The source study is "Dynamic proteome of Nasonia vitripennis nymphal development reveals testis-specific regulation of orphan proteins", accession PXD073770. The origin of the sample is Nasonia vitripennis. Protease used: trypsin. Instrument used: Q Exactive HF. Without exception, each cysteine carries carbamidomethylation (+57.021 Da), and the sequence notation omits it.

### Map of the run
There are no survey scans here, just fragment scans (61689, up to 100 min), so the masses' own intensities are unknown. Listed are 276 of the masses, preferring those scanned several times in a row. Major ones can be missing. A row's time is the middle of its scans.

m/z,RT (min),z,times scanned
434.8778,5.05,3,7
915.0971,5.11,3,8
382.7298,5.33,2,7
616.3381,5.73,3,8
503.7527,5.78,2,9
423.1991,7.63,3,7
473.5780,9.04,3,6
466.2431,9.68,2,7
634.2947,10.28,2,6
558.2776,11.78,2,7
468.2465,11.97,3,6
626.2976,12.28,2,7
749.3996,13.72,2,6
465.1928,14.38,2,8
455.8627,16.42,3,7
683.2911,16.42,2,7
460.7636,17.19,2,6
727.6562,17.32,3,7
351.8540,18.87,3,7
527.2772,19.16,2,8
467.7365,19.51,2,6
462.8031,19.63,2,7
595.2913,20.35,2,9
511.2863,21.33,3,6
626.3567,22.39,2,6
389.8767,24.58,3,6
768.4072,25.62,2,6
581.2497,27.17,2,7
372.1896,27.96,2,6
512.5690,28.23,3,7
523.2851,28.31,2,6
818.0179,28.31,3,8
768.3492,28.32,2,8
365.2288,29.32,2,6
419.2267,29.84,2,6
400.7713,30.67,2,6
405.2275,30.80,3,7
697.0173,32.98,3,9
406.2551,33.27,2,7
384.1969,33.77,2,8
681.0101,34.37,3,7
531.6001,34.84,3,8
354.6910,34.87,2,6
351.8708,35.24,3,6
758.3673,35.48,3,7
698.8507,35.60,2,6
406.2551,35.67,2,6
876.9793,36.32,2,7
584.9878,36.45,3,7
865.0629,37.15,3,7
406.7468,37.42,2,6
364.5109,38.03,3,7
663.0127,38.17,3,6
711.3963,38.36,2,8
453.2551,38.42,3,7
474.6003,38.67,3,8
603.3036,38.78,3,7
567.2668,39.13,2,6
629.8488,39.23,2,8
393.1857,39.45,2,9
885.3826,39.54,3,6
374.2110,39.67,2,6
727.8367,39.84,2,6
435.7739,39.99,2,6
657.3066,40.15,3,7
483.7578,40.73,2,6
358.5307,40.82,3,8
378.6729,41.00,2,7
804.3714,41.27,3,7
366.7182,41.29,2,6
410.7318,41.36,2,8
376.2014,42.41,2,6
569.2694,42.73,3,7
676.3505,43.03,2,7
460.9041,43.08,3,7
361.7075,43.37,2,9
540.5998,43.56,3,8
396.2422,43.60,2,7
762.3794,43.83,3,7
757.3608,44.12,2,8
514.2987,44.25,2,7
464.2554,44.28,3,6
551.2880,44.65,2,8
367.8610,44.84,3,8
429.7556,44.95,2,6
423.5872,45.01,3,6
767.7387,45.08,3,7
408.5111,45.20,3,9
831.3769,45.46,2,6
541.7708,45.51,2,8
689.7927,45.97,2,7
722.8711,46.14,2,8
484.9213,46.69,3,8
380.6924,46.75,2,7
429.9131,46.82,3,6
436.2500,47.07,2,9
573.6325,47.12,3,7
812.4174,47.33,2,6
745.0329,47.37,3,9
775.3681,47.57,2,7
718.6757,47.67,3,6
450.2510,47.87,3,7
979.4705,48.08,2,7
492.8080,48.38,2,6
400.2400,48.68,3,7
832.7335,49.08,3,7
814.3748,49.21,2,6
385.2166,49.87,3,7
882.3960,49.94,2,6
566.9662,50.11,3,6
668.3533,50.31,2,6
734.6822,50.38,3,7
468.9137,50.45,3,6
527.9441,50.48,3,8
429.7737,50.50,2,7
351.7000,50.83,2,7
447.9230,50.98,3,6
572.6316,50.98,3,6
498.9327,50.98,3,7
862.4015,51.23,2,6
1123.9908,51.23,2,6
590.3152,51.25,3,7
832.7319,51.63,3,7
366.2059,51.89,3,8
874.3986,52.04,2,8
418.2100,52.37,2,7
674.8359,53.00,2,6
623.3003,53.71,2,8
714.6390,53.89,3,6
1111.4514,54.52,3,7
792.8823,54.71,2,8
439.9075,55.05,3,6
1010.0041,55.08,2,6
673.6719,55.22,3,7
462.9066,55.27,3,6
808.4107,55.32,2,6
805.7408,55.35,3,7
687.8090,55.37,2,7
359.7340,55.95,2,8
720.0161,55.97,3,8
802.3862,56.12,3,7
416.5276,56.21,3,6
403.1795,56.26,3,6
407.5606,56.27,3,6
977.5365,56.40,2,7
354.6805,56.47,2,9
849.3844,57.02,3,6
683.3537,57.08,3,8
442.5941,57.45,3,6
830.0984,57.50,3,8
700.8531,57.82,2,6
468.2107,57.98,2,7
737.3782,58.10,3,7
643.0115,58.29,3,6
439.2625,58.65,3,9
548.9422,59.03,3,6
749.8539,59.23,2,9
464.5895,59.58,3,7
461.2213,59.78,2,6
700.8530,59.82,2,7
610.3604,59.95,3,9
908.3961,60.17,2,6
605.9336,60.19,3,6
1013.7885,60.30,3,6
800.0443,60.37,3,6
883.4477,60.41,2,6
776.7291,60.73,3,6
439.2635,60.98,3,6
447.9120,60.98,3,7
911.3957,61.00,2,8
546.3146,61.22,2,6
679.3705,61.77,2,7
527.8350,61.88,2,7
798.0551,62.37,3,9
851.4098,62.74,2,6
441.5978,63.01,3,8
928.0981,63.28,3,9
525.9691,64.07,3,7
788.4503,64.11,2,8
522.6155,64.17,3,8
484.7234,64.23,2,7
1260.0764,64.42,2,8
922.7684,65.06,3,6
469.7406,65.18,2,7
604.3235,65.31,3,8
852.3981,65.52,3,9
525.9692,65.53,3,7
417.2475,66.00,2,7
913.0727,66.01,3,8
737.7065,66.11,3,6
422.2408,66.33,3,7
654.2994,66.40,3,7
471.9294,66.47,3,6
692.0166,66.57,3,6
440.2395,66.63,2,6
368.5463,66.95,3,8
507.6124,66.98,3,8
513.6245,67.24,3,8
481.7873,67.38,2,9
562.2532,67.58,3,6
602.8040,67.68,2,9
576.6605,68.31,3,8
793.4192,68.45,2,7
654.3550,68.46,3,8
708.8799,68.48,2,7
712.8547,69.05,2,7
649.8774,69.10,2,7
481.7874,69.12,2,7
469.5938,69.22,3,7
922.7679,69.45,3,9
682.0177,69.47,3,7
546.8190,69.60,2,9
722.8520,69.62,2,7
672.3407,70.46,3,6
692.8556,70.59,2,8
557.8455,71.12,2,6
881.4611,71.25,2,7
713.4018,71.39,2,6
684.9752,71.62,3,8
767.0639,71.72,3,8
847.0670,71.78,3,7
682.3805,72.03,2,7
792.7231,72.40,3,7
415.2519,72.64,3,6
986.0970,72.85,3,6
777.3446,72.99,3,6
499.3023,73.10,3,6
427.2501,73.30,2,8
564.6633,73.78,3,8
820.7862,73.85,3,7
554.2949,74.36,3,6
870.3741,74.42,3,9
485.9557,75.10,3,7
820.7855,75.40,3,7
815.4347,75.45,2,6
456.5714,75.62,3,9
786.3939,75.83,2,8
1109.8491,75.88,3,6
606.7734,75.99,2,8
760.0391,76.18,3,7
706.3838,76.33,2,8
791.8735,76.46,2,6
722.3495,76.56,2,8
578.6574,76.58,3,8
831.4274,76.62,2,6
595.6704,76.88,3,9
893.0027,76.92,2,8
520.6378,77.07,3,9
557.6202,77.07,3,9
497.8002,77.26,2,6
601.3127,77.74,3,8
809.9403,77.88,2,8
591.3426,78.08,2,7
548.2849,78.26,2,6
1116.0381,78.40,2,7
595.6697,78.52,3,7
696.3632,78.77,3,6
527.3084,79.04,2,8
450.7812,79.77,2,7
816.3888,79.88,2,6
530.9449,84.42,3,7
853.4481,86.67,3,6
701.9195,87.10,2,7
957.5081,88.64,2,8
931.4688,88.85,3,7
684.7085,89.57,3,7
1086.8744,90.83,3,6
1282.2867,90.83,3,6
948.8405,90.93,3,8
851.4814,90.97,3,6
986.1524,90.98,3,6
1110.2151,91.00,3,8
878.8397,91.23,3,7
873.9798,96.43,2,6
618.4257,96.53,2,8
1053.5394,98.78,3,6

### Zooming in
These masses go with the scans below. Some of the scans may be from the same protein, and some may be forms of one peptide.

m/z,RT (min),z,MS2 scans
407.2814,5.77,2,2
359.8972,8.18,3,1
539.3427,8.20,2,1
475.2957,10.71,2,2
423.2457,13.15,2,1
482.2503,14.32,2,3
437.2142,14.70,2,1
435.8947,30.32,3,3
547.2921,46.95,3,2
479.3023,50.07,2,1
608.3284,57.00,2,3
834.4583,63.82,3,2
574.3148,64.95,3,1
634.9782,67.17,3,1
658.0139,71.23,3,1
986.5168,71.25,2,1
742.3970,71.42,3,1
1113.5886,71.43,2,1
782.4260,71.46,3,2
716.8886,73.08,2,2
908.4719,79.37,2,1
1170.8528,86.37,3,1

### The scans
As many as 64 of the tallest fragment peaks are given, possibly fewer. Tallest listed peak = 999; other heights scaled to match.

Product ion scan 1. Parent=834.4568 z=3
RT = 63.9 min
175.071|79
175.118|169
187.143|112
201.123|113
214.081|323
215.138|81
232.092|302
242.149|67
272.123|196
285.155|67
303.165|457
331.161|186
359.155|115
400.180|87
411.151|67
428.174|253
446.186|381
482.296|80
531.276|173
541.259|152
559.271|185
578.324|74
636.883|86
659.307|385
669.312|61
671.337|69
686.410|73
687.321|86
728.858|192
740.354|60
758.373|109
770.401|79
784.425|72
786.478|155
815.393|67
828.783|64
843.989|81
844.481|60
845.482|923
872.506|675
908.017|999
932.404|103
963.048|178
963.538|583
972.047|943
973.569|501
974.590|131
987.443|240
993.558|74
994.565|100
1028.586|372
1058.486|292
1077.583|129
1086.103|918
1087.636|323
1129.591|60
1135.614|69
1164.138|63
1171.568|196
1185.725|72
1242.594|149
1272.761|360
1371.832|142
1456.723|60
Assigned peaks:
b2	175.071
y1	175.118
internal SL	201.123
b3-18	214.081
b3	232.092
internal IQ	242.149
internal GVD	272.123
a4	303.165
b4	331.161
internal SGVD	359.155
b5-18	428.174
b5	446.186
a6	531.276
b6-18	541.259
b6	559.271
y5	578.324
y12^2	636.883
b7-18	669.312
b8-18	740.354
b8	758.373
y15^2	786.478
b9	815.393
parent-17^3	828.783
y16^2	843.989
y8	845.482
y17^2	872.506
y18^2	908.017
y19-18^2	963.048
y19-17^2	963.538
y19^2	972.047
y9	973.569
y20^2	1028.586
y21-17^2	1077.583
y21^2	1086.103
y11	1185.725
y12	1272.761
y13	1371.832
Sequences that fit:
1. SSGVDIQAGDSLVSVIKPAVSSTKR (99%)

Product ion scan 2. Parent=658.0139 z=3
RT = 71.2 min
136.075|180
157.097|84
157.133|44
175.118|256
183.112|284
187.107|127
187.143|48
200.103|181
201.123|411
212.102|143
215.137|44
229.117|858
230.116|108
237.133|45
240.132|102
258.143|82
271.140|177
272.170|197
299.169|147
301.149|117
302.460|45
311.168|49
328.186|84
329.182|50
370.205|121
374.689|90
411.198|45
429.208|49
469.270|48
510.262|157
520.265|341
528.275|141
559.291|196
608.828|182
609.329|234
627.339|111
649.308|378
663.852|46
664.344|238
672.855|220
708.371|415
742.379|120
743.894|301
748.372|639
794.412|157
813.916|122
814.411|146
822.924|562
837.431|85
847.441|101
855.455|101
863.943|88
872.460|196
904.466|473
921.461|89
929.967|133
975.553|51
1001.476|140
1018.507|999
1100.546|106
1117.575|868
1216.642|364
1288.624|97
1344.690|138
Assigned peaks:
internal VG	157.097
y1	175.118
internal AQ	200.103
a2	201.123
b2	229.117
internal VGT-18	240.132
internal VGT	258.143
internal AAQ	271.140
internal AQV	299.169
internal GTAA	301.149
b3	328.186
internal VGTA	329.182
internal AAQV	370.205
y6^2	374.689
y4	520.265
y10^2	559.291
y11^2	608.828
y11^2 13C	609.329
y5	649.308
y12-18^2	663.852
y12-17^2	664.344
y12^2	672.855
y13^2	708.371
y14^2	743.894
y6	748.372
y15^2	794.412
y16-18^2	813.916
y16-17^2	814.411
y16^2	822.924
y7	847.441
b9	855.455
y17-17^2	863.943
y17^2	872.460
y8	904.466
y18-17^2	921.461
y18^2	929.967
y9-17	1001.476
y9	1018.507
y10-17	1100.546
y10	1117.575
y11	1216.642
y12	1344.690
Sequences that fit:
1. LDVGTAAQVVNGVVEGCKR (99%)

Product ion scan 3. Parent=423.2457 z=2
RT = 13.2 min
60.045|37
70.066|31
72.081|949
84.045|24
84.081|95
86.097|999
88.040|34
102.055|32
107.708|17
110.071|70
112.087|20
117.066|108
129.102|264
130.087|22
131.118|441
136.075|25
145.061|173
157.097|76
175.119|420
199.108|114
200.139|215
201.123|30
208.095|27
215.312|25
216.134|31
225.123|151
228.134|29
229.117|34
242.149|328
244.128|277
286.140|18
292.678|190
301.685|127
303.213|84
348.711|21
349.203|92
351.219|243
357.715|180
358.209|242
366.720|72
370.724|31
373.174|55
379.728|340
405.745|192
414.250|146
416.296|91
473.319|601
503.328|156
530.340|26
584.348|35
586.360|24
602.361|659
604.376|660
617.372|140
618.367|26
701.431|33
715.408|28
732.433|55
Assigned peaks:
a1	60.045
V immonium	72.081
E-18 immonium	84.045
K-17 immonium	84.081
L/I immonium	86.097
E immonium	102.055
R-17 immonium	112.087
a2	117.066
internal GV-28	129.102
b2	145.061
internal GV	157.097
y1	175.119
internal VE-28	201.123
a3	216.134
internal VE	229.117
b3	244.128
internal GVE	286.140
y5-18^2	292.678
y5^2	301.685
y2	303.213
y6^2	351.219
y7-18^2	370.724
b4	373.174
y7^2	379.728
y3	416.296
y4	473.319
y5-18	584.348
y5	602.361
y6	701.431
Sequences that fit:
1. SGVEGLKR (99%)

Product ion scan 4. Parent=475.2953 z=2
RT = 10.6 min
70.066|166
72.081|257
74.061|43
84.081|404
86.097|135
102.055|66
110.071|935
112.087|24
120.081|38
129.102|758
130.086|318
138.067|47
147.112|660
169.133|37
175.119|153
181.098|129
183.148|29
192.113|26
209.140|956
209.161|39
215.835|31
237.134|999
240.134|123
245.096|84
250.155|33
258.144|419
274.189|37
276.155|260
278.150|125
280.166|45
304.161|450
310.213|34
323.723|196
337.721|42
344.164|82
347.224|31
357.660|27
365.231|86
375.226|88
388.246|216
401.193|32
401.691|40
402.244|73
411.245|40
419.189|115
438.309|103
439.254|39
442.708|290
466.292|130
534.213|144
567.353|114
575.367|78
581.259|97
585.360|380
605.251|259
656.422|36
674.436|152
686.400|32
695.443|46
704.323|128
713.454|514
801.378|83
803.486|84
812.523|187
Assigned peaks:
P immonium	70.066
V immonium	72.081
K-17 immonium	84.081
L/I immonium	86.097
E immonium	102.055
H immonium	110.071
y1-18	129.102
y1-17	130.086
y1	147.112
a2	209.140
b2	237.134
y2-18	258.144
y2	276.155
internal PLV	310.213
b6^2	337.721
b3-18	347.224
b3	365.231
y3	375.226
b7^2	402.244
internal VKPL	438.309
internal PLVE	439.254
parent-18^2	466.292
y5-18	567.353
b5	575.367
y5	585.360
b6-18	656.422
b6	674.436
y6-18	695.443
y6	713.454
b7	803.486
y7	812.523
Sequences that fit:
1. HVKPLVEK (99%)

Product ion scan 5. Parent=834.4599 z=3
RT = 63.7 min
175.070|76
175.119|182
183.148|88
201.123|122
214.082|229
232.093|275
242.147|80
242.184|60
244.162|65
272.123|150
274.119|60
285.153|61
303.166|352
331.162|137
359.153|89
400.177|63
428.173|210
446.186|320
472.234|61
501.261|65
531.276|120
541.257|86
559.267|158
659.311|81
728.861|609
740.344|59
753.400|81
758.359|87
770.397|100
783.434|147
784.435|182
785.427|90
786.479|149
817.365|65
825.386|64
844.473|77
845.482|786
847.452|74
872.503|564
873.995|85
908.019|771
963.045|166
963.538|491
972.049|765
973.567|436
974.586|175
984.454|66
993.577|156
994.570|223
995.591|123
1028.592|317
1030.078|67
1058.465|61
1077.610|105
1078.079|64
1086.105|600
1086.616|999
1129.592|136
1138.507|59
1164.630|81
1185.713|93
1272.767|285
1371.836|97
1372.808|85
The same precursor as scan 1 and at about the same time. Shared peaks include that scan's y12, y13, y15^2, y17^2, y18^2, y19^2, y20^2 and y21^2.
Assigned peaks:
b2	175.070
y1	175.119
internal SL	201.123
b3-18	214.082
b3	232.093
internal IQ	242.147
internal IK	242.184
internal GVD	272.123
a4	303.166
b4	331.162
internal SGVD	359.153
b5-18	428.173
b5	446.186
a6	531.276
b6-18	541.257
b6	559.267
b8-18	740.344
b8	758.359
y15^2	786.479
y8	845.482
y17^2	872.503
y18^2	908.019
y19-18^2	963.045
y19-17^2	963.538
y19^2	972.049
y9	973.567
y20^2	1028.592
y21^2	1086.105
y21^2 13C	1086.616
y11	1185.713
y12	1272.767
y13	1371.836
Sequences that fit:
1. SSGVDIQAGDSLVSVIKPAVSSTKR (99%)

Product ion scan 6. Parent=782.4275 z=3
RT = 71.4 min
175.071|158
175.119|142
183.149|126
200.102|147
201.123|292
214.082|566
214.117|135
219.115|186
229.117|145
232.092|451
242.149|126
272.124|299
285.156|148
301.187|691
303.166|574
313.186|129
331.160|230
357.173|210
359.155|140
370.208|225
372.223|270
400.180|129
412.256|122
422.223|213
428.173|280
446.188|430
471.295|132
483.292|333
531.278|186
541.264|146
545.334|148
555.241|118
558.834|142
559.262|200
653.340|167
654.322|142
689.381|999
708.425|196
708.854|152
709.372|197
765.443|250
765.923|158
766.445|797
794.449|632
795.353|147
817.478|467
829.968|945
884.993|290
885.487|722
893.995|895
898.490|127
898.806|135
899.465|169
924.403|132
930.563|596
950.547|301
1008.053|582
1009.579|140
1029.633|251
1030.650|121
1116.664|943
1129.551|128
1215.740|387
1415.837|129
Against scan 1, the neutral mass is about 156.09 Da lighter. Shared peaks include that scan's b2, b3, b4 and b5. Shifted by that mass, divided by the ion's charge: that scan's y8 to 689.381 (y7 here), y9 to 817.478 (y8 here), y11 to 1029.633 (y10 here), y12 to 1116.664 (y11 here), y12^2 to 558.834 (y11^2 here).
Assigned peaks:
b2	175.071
internal QA	200.102
internal SL	201.123
b3-18	214.082
internal DI	229.117
b3	232.092
internal IQ	242.149
internal GVD	272.124
a4	303.166
internal IQA	313.186
b4	331.160
internal SGVD	359.155
internal IQAG	370.208
y4	422.223
b5-18	428.173
b5	446.188
b6-18	541.264
y11^2	558.834
y7	689.381
y14^2	708.425
y16^2	794.449
y8	817.478
y17^2	829.968
y18-18^2	884.993
y18-17^2	885.487
y18^2	893.995
y9	930.563
y19^2	950.547
y20^2	1008.053
y10	1029.633
y11	1116.664
y12	1215.740
y14	1415.837
Sequences that fit:
1. SSGVDIQAGDSLVSVIKPAVSSTK (99%)

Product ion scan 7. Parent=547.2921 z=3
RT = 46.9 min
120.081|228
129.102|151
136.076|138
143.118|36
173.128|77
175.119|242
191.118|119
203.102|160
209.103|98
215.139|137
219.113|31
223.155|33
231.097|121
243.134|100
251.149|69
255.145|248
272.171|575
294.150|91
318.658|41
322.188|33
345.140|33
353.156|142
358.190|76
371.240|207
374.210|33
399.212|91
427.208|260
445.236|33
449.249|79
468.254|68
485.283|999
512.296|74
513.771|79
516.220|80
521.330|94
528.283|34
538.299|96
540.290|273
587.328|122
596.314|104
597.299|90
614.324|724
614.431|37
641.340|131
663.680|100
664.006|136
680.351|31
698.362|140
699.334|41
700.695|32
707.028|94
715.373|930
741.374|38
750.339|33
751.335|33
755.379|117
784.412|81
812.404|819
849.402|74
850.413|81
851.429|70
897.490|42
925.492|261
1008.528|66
Assigned peaks:
F immonium	120.081
y1	175.119
a2	191.118
internal TE-28	203.102
internal AH	209.103
internal IT	215.139
b2	219.113
internal HI-28	223.155
internal TE	231.097
internal HI	251.149
y2-17	255.145
y2	272.171
internal AHI	322.188
internal TEN	345.140
y6^2	358.190
y3	371.240
a4	399.212
b4	427.208
y4-17	468.254
y4	485.283
a5	512.296
b11^2	513.771
b5	540.290
y5-18	596.314
y5-17	597.299
y5	614.324
b6	641.340
b7-18	680.351
b7	698.362
y6	715.373
b8	755.379
a9	784.412
b9	812.404
a10	897.490
b10	925.492
b11-18	1008.528
Sequences that fit:
1. AFAHITGGGLTENVPR (99%)

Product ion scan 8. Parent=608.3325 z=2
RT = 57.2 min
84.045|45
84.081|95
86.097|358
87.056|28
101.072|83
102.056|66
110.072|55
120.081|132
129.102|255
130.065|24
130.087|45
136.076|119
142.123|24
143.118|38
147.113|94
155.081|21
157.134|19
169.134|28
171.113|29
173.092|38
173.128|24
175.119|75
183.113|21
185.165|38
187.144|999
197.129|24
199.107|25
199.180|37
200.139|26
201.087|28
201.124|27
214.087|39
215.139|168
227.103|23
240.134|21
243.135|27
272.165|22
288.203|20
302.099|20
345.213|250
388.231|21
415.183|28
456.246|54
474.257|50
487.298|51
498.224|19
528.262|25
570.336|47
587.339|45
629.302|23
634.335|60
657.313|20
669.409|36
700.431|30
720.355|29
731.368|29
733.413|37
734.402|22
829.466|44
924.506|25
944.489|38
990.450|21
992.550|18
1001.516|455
Assigned peaks:
E-18 immonium	84.045
K-17 immonium	84.081
L/I immonium	86.097
E immonium	102.056
y1-18	129.102
y1-17	130.087
internal IG-28	143.118
y1	147.113
internal IG	171.113
a2	187.144
b2-18	197.129
internal PT	199.107
b2	215.139
internal EP	227.103
internal EL	243.135
internal GDE	302.099
y3	345.213
internal IGDE	415.183
y4-18	456.246
y4	474.257
b5-18	498.224
y5	587.339
y6	700.431
y7	829.466
y8	944.489
y9	1001.516
Sequences that fit:
1. TIGDELLEPTK (90%)

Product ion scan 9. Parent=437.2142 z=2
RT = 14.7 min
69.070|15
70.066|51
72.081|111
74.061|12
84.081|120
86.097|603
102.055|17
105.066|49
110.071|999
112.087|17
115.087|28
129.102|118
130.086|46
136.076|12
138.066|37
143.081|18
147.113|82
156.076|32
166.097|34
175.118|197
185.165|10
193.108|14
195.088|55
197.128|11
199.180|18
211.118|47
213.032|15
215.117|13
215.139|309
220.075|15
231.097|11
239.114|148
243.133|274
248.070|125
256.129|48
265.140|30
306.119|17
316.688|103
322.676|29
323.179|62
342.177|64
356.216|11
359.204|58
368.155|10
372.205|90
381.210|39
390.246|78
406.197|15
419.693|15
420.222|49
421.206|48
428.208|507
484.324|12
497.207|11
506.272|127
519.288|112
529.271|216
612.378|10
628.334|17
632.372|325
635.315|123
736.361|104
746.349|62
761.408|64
Assigned peaks:
P immonium	70.066
T immonium	74.061
E immonium	102.055
H immonium	110.071
R-17 immonium	112.087
y1	175.118
a2	211.118
b2	239.114
y3-17	342.177
y3	359.204
b3	368.155
parent-18^2	428.208
y4	506.272
y5	635.315
y6	736.361
Sequences that fit:
1. HTEFPSR (99%)
Probably co-isolated: IELESKR, charge 2, m/z 437.75; its peaks: b2 243.133, b3 356.216, y3 390.246, y4 519.288, y5 632.372

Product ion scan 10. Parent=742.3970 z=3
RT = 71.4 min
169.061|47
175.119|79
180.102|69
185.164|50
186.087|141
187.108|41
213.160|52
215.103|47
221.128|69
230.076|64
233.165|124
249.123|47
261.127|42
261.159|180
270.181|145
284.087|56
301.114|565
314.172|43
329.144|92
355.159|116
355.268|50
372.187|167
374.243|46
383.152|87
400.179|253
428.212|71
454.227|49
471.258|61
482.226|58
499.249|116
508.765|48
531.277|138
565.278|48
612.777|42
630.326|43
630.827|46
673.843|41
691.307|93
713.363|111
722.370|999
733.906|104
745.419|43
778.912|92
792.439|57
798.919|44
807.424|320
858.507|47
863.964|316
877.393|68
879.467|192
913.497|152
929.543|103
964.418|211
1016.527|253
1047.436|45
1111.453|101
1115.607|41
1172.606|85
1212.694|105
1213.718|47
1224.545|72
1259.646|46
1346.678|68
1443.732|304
Assigned peaks:
b2-17	169.061
y1	175.119
internal VI-28	185.164
b2	186.087
internal DV-28	187.108
internal VI	213.160
internal DV	215.103
internal ND	230.076
internal VIG	270.181
b3-17	284.087
b3	301.114
internal DVV	314.172
internal NDV	329.144
a4	372.187
b4-17	383.152
b4	400.179
internal NDVV	428.212
a5	471.258
b5-17	482.226
b5	499.249
y9^2	508.765
y12^2	630.326
y12^2 13C	630.827
y13^2	673.843
y14-18^2	713.363
y14^2	722.370
y15^2	778.912
y7	792.439
y16^2	807.424
y17^2	863.964
y8	879.467
y18^2	913.497
y9	1016.527
y11	1172.606
y12	1259.646
y13	1346.678
y14	1443.732
Sequences that fit:
1. ANDVVIGLPSSGVHSNGFSLVR (99%)
Probably co-isolated: LFLM[+15.9949]SWCPDTAK, charge 2, m/z 742.85; its peaks: b2 261.159, b3 374.243, y5 531.277, y6 691.307, y8 964.418, y9 1111.453, y10 1224.545

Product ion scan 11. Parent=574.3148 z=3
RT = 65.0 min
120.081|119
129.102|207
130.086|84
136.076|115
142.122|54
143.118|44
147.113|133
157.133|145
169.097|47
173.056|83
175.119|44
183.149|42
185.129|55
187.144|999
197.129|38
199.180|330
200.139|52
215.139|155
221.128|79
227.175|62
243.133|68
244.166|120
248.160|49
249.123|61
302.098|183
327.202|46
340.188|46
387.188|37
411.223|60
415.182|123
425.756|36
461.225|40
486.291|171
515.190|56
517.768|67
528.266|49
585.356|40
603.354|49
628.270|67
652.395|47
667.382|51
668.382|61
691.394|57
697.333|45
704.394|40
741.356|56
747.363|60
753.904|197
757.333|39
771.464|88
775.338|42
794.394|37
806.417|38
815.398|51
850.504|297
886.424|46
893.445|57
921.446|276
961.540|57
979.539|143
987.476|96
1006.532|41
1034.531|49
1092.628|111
Relative to scan 8, this peptide measures about 505.27 Da heavier. The peaks in common include that scan's b2 and y1. Moved by the same mass: scan 8's y3 to 850.504 (y7 here), y4 to 979.539 (y8 here), y5 to 1092.628 (y9 here).
Assigned peaks:
y1-18	129.102
y1-17	130.086
Y immonium	136.076
y1	147.113
internal GD	173.056
a2	187.144
b2-18	197.129
internal LL-28	199.180
b2	215.139
internal LL	227.175
internal EL	243.133
a3	244.166
y2	248.160
internal GDE	302.098
internal PTK	327.202
internal LEP	340.188
b4	387.188
y3	411.223
internal IGDE	415.182
y7^2	425.756
y10^2	603.354
y5	652.395
internal PTKIYT	704.394
y13^2	753.904
y7	850.504
y8-18	961.540
y8	979.539
y9	1092.628
Sequences that fit:
1. TIGDELLEPTKIYTK (99%)

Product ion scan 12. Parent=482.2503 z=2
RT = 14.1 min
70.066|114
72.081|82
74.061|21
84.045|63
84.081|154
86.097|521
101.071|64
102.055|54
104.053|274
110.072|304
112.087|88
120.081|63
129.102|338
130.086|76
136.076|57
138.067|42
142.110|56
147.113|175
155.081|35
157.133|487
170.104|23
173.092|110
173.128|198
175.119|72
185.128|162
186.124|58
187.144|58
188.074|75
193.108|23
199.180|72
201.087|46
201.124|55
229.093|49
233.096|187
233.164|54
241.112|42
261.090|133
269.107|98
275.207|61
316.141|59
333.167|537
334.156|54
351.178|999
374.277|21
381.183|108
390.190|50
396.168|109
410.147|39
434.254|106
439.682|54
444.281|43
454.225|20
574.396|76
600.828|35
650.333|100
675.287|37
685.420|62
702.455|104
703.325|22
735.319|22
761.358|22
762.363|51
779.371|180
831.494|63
Assigned peaks:
T immonium	74.061
E-18 immonium	84.045
K-17 immonium	84.081
L/I immonium	86.097
E immonium	102.055
M immonium	104.053
R-17 immonium	112.087
y1-18	129.102
y1-17	130.086
y1	147.113
a2	157.133
b2	185.128
y6-18^2	381.183
y6^2	390.190
y3	434.254
y5	650.333
y6-18	761.358
y6	779.371
Sequences that fit:
1. AIETDMRK (98%)
Probably co-isolated: MEQSLVKK, charge 2, m/z 481.77; its peaks: b2 261.090, y2 275.207, y3 374.277, y5 574.396, y6 702.455, y7 831.494

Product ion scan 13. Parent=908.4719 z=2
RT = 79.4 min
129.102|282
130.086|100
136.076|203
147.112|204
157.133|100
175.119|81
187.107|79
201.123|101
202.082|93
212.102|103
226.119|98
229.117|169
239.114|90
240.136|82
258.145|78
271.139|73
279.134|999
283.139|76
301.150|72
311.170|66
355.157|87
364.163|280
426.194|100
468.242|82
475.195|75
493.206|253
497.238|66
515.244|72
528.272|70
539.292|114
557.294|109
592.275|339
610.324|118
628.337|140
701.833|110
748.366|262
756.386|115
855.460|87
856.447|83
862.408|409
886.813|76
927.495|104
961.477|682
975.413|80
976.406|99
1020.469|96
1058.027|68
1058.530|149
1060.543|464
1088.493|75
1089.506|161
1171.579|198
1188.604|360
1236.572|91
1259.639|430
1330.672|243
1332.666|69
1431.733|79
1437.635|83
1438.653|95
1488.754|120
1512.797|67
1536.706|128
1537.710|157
Against scan 2, the neutral mass is about 156.09 Da lighter. The peaks in common include that scan's b2 and b9. Moved by the same mass: that scan's y5 to 493.206 (y4 here), y6 to 592.275 (y5 here), y8 to 748.366 (y7 here), y9 to 862.408 (y8 here), y10 to 961.477 (y9 here).
Assigned peaks:
y1-18	129.102
y1-17	130.086
y1	147.112
a2	201.123
b2	229.117
internal VGT-18	240.136
internal VGT	258.145
internal AAQ	271.139
internal GTAA	301.150
y3	364.163
b5-18	468.242
y4-18	475.195
y4	493.206
b6	557.294
y5	592.275
b7-18	610.324
b7	628.337
y7	748.366
b8	756.386
b9	855.460
y8	862.408
y9	961.477
y10	1060.543
y11-17	1171.579
y11	1188.604
y12	1259.639
y13	1330.672
y14	1431.733
y15	1488.754
Sequences that fit:
1. LDVGTAAQVVNGVVEGCK (99%)

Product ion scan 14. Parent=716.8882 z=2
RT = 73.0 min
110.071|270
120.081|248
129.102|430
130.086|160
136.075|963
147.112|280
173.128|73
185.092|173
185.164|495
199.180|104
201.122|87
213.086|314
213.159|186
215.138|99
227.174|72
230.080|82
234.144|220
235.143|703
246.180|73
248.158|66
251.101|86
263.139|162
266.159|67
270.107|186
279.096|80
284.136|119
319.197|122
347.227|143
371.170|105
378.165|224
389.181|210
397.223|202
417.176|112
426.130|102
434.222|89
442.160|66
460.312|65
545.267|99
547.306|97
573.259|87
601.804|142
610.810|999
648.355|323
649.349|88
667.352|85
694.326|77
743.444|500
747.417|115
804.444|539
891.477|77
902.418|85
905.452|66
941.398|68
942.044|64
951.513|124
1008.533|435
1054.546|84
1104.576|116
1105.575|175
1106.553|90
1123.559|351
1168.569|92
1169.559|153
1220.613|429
Assigned peaks:
F immonium	120.081
y1-18	129.102
y1-17	130.086
y1	147.112
internal VT-28	173.128
internal PD-28	185.092
a2	185.164
internal VT	201.122
internal PD	213.086
b2	213.159
internal TL	215.138
y2	248.158
internal PDG	270.107
y3	319.197
internal PDGF	417.176
y4	434.222
y5	547.306
y12-18^2	601.804
y12^2	610.810
y6	648.355
y13^2	667.352
y7	747.417
y8	804.444
y9	951.513
y10	1008.533
y11	1123.559
y12	1220.613
Sequences that fit:
1. VLPDGFGVTLDATK (99%)
Probably co-isolated: VYDYM[+15.9949]PWIISK, charge 2, m/z 715.85; its peaks: y2 234.144, b2 263.139, y3 347.227, b3 378.165, y4 460.312, y6 743.444, y9 1168.569

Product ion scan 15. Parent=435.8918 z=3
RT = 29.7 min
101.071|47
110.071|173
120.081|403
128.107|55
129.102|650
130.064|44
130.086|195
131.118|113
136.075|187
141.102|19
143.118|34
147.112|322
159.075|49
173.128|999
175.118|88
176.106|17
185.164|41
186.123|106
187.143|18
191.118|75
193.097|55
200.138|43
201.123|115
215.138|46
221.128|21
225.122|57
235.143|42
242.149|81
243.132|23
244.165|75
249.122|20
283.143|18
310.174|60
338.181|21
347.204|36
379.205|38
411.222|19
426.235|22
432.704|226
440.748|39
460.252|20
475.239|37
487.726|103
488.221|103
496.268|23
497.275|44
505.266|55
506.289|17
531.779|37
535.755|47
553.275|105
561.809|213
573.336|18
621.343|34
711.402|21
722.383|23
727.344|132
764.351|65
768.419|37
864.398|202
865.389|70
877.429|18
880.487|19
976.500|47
Assigned peaks:
Q immonium	101.071
H immonium	110.071
y1-18	129.102
y1-17	130.086
Y immonium	136.075
y1	147.112
a2	173.128
b2	201.123
internal LQ	242.149
y2	310.174
internal LQH	379.205
y3	411.222
y7^2	432.704
y8-18^2	487.726
y8-17^2	488.221
y9^2	553.275
y6	727.344
y7	864.398
b8-18	877.429
Sequences that fit:
1. SILQHGQMTYK (99%)

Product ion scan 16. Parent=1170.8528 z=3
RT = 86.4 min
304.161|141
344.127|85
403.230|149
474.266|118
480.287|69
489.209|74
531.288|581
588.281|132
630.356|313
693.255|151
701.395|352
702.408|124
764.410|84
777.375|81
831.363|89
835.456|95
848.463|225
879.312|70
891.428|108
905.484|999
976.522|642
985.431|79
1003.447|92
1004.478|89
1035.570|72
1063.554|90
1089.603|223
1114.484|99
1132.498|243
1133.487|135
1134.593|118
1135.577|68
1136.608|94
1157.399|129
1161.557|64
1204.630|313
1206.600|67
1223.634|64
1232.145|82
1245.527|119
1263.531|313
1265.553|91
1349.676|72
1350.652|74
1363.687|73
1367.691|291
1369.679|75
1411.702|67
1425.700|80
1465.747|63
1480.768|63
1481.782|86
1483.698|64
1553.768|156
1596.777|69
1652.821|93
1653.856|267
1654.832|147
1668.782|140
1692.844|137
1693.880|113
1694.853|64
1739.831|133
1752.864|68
Assigned peaks:
y2	304.161
internal MPD	344.127
y3	403.230
y4	474.266
b5	489.209
y5	531.288
b6	588.281
y6	630.356
internal PDMYAD	693.255
y7	701.395
y15^2	777.375
b9	831.363
y8	848.463
y9	905.484
y10	976.522
b11-18	985.431
b11	1003.447
y11	1089.603
b12-18	1114.484
b12	1132.498
y12	1204.630
b13-18	1245.527
b13	1263.531
y13-18	1349.676
y13	1367.691
y15	1553.768
y16	1668.782
y17	1739.831
Sequences that fit:
1. AGCSLVGGETAEMPDMYADGEYDLAGFAVGAVER at M+2 (99%)

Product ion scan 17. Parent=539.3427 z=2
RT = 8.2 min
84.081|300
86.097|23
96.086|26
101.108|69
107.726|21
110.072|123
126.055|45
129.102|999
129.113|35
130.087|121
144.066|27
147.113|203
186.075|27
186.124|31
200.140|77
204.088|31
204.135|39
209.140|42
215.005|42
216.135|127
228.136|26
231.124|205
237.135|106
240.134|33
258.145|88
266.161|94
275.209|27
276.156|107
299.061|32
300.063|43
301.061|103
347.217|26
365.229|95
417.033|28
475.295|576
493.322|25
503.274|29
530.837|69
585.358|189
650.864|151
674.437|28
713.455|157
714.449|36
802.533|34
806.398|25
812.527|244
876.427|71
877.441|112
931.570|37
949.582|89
Relative to scan 4, this peptide measures about 128.09 Da heavier. Recurring here: that scan's y1, y2, y5, y6 and y7. Shifted by that mass: scan 4's b2 to 365.229 (b3 here), b3 to 493.322 (b4 here), b6 to 802.533 (b7 here), b7 to 931.570 (b8 here).
Assigned peaks:
K-17 immonium	84.081
L/I immonium	86.097
a1	101.108
H immonium	110.072
y1-18	129.102
y1-17	130.087
y1	147.113
internal HV-28	209.140
internal HV	237.135
y2-18	258.145
b2	266.161
y2	276.156
b3-18	347.217
b3	365.229
y8^2	475.295
b4	493.322
y5	585.358
y6	713.455
b7	802.533
y7	812.527
b8	931.570
y8	949.582
Sequences that fit:
1. KHVKPLVEK (99%)

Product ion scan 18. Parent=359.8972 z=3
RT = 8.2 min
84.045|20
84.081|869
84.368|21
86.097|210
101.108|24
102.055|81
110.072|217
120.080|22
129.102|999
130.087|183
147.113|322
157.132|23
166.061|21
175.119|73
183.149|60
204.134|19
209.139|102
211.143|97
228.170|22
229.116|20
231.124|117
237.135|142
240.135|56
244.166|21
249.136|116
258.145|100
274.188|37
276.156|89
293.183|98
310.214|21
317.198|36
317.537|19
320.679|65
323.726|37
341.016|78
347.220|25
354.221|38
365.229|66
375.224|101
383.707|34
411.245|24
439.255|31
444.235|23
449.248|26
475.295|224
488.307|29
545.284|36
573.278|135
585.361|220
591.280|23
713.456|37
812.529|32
The same neutral mass as scan 17, in a different charge state and at about the same time. Shared peaks include scan 17's b3, y1, y2, y5, y6, y7 and y8^2.
Assigned peaks:
E-18 immonium	84.045
K-17 immonium	84.081
L/I immonium	86.097
a1	101.108
E immonium	102.055
H immonium	110.072
y1-18	129.102
y1-17	130.087
y1	147.113
b2-17	249.136
y2-18	258.145
y2	276.156
y5^2	293.183
internal PLV	310.214
y8^3	317.198
b3-18	347.220
parent-17^3	354.221
b3	365.229
y3	375.224
internal PLVE	439.255
y8^2	475.295
y4	488.307
y5	585.361
y6	713.456
y7	812.529
Sequences that fit:
1. KHVKPLVEK (99%)

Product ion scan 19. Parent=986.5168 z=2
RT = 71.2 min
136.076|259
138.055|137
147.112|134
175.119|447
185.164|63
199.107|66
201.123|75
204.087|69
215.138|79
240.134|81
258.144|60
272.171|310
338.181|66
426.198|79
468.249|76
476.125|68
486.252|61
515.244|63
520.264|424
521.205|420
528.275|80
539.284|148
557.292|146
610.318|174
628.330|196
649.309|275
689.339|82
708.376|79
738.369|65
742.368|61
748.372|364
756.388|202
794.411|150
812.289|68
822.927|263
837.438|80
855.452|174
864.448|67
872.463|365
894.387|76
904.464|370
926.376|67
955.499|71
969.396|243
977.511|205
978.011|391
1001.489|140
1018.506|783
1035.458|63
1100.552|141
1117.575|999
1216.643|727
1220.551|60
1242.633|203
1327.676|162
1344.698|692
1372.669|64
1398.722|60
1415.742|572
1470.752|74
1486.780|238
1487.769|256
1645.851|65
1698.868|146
The same neutral mass as scan 2, in a different charge state and at about the same time. Shared peaks include that scan's y9, y10, y11, y12, y13^2, y15^2, y16^2 and y17^2.
Assigned peaks:
y1	175.119
a2	201.123
internal VGT-18	240.134
internal VGT	258.144
b5-18	468.249
b5	486.252
y4	520.264
b6-18	539.284
b6	557.292
b7-18	610.318
b7	628.330
y5	649.309
y13^2	708.376
b8-18	738.369
y6	748.372
b8	756.388
y15^2	794.411
y16^2	822.927
b9-18	837.438
b9	855.452
y17^2	872.463
y8	904.464
parent-18^2	977.511
parent-17^2	978.011
y9-17	1001.489
y9	1018.506
y10-17	1100.552
y10	1117.575
y11	1216.643
y12-17	1327.676
y12	1344.698
y13-17	1398.722
y13	1415.742
y14	1486.780
Sequences that fit:
1. LDVGTAAQVVNGVVEGCKR (99%)

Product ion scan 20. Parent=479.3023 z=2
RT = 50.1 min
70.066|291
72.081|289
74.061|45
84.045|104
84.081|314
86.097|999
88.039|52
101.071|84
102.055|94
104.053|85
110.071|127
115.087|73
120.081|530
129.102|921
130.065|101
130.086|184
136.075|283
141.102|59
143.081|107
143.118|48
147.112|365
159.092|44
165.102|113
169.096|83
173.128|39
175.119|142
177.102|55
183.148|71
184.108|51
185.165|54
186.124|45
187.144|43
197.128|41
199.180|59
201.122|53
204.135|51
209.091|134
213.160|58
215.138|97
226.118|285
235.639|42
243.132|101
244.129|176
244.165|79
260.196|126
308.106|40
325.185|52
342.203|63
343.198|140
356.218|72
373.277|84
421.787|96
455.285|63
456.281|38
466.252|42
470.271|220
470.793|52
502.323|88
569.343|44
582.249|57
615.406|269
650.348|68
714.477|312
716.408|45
Assigned peaks:
V immonium	72.081
E-18 immonium	84.045
K-17 immonium	84.081
L/I immonium	86.097
a1	88.039
E immonium	102.055
y1-18	129.102
y1-17	130.086
y1	147.112
b2-18	226.118
b2	244.129
y2	260.196
b3-18	325.185
internal VLE	342.203
b3	343.198
internal LEL	356.218
y3	373.277
y7^2	421.787
internal VLEL	455.285
b4	456.281
parent-17^2	470.793
y4	502.323
y5	615.406
y6	714.477
Sequences that fit:
1. DKVLELLK (99%)

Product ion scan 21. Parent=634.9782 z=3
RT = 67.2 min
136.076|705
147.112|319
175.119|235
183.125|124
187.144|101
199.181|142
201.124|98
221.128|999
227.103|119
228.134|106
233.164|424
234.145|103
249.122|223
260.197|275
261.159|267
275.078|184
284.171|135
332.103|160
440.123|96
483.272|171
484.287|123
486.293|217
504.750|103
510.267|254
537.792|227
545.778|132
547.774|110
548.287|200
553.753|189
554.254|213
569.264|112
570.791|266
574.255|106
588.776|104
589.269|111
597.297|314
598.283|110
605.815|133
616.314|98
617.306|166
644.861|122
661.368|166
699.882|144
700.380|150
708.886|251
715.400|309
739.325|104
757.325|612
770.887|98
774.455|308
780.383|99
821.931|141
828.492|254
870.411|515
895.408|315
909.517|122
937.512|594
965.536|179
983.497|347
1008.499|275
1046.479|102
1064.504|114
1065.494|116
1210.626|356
Assigned peaks:
y1	147.112
a2	221.128
internal GIG	228.134
b2	249.122
y2	284.171
internal NCG	332.103
y4	510.267
y5	597.297
y11^2	605.815
y6-18	739.325
y6	757.325
y14^2	770.887
y7	870.411
y8	983.497
y11	1210.626
Sequences that fit:
1. TFNCGIGGILLCSPEHK (99%)
Probably co-isolated: RVYEILYHLTQPEIK, charge 3, m/z 634.69; its peaks: y2 260.197, y4 486.293, b5 661.368, y6 715.400, b6 774.455, b7 937.512, y8 965.536

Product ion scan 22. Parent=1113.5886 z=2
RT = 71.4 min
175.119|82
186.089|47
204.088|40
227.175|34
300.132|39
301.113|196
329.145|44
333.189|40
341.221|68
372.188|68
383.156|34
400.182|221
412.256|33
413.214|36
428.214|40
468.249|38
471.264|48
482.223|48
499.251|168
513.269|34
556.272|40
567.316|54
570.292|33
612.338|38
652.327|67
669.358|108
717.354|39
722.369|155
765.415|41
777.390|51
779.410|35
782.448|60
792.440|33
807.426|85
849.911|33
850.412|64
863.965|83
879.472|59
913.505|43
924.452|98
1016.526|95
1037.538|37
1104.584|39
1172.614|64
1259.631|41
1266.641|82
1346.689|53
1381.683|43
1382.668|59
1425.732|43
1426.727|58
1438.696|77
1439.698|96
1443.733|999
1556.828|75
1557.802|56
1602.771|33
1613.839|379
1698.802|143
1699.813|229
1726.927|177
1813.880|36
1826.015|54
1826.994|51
Assigned peaks:
y1	175.119
b2	186.089
b3	301.113
internal NDV	329.145
a4	372.188
b4-17	383.156
b4	400.182
internal NDVV	428.214
b5-17	482.223
b5	499.251
b6	612.338
b7-17	652.327
b7	669.358
y14^2	722.369
b8-17	765.415
b8	782.448
y7	792.440
y16^2	807.426
y17^2	863.965
y8	879.472
y18^2	913.505
y9	1016.526
parent-17^2	1104.584
y11	1172.614
y12	1259.631
b14	1346.689
y14-18	1425.732
y14-17	1426.727
y14	1443.733
y15	1556.828
y16	1613.839
y17	1726.927
y18	1826.015
Sequences that fit:
1. ANDVVIGLPSSGVHSNGFSLVR at M+1 (99%)

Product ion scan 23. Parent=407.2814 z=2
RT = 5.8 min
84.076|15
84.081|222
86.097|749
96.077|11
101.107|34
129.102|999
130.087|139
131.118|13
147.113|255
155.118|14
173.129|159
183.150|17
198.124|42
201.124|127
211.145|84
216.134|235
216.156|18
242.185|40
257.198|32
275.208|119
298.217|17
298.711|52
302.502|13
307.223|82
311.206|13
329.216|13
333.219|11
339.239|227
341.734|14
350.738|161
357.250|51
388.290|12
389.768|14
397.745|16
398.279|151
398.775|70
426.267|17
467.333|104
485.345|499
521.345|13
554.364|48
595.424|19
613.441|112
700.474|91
Assigned peaks:
K-17 immonium	84.081
L/I immonium	86.097
K immonium	101.107
y1-18	129.102
y1-17	130.087
y1	147.113
a2	173.129
internal PL-28	183.150
internal SK-18	198.124
b2	201.124
internal PL	211.145
internal SK	216.134
internal LK	242.185
y2-18	257.198
y2	275.208
y5-17^2	298.711
y5^2	307.223
b3-18	311.206
b3	329.216
internal KPL	339.239
y6-18^2	341.734
y6^2	350.738
y3	388.290
parent-18^2	398.279
parent-17^2	398.775
b4	426.267
y4-18	467.333
y4	485.345
b5-18	521.345
y5	613.441
y6	700.474
Sequences that fit:
1. LSKPLKK (99%)

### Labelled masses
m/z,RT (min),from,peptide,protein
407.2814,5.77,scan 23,LSKPLKK,Trifunctional purine biosynthetic protein adenosine-3 (A0A7M7G3M4)
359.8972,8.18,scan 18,KHVKPLVEK,Trifunctional purine biosynthetic protein adenosine-3 (A0A7M7G3M4)
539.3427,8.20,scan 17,KHVKPLVEK,Trifunctional purine biosynthetic protein adenosine-3 (A0A7M7G3M4)
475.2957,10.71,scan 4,HVKPLVEK,Trifunctional purine biosynthetic protein adenosine-3 (A0A7M7G3M4)
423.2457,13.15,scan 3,SGVEGLKR,Trifunctional purine biosynthetic protein adenosine-3 (A0A7M7G3M4)
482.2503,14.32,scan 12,AIETDMRK,Trifunctional purine biosynthetic protein adenosine-3 (A0A7M7G3M4)
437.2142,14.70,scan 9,HTEFPSR,Trifunctional purine biosynthetic protein adenosine-3 (A0A7M7G3M4)
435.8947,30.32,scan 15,SILQHGQMTYK,Trifunctional purine biosynthetic protein adenosine-3 (A0A7M7G3M4)
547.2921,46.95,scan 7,AFAHITGGGLTENVPR,Trifunctional purine biosynthetic protein adenosine-3 (A0A7M7G3M4)
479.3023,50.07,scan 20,DKVLELLK,Trifunctional purine biosynthetic protein adenosine-3 (A0A7M7G3M4)
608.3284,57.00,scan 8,TIGDELLEPTK,Trifunctional purine biosynthetic protein adenosine-3 (A0A7M7G3M4)
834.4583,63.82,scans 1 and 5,SSGVDIQAGDSLVSVIKPAVSSTKR,Trifunctional purine biosynthetic protein adenosine-3 (A0A7M7G3M4)
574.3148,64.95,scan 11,TIGDELLEPTKIYTK,Trifunctional purine biosynthetic protein adenosine-3 (A0A7M7G3M4)
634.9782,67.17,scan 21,TFNCGIGGILLCSPEHK,Trifunctional purine biosynthetic protein adenosine-3 (A0A7M7G3M4)
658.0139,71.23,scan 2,LDVGTAAQVVNGVVEGCKR,Trifunctional purine biosynthetic protein adenosine-3 (A0A7M7G3M4)
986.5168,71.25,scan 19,LDVGTAAQVVNGVVEGCKR,Trifunctional purine biosynthetic protein adenosine-3 (A0A7M7G3M4)
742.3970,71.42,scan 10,ANDVVIGLPSSGVHSNGFSLVR,Trifunctional purine biosynthetic protein adenosine-3 (A0A7M7G3M4)
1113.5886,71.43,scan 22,ANDVVIGLPSSGVHSNGFSLVR at M+1,Trifunctional purine biosynthetic protein adenosine-3 (A0A7M7G3M4)
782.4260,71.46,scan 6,SSGVDIQAGDSLVSVIKPAVSSTK,Trifunctional purine biosynthetic protein adenosine-3 (A0A7M7G3M4)
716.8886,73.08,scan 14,VLPDGFGVTLDATK,Trifunctional purine biosynthetic protein adenosine-3 (A0A7M7G3M4)
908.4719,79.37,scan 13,LDVGTAAQVVNGVVEGCK,Trifunctional purine biosynthetic protein adenosine-3 (A0A7M7G3M4)
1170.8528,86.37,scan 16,AGCSLVGGETAEMPDMYADGEYDLAGFAVGAVER at M+2,Trifunctional purine biosynthetic protein adenosine-3 (A0A7M7G3M4)

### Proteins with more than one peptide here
- Scans 1, 2, 3, 4, 5, 6, 7, 8, 9, 10, 11, 12, 13, 14, 15, 16, 17, 18, 19, 20, 21, 22 and 23: 19 peptides of Trifunctional purine biosynthetic protein adenosine-3 (A0A7M7G3M4). These scans cover residues 433-468, 548-600, 612-633, 655-669, 682-711, 735-759, 787-809, 847-854 and 867-873 of its 1010 residues.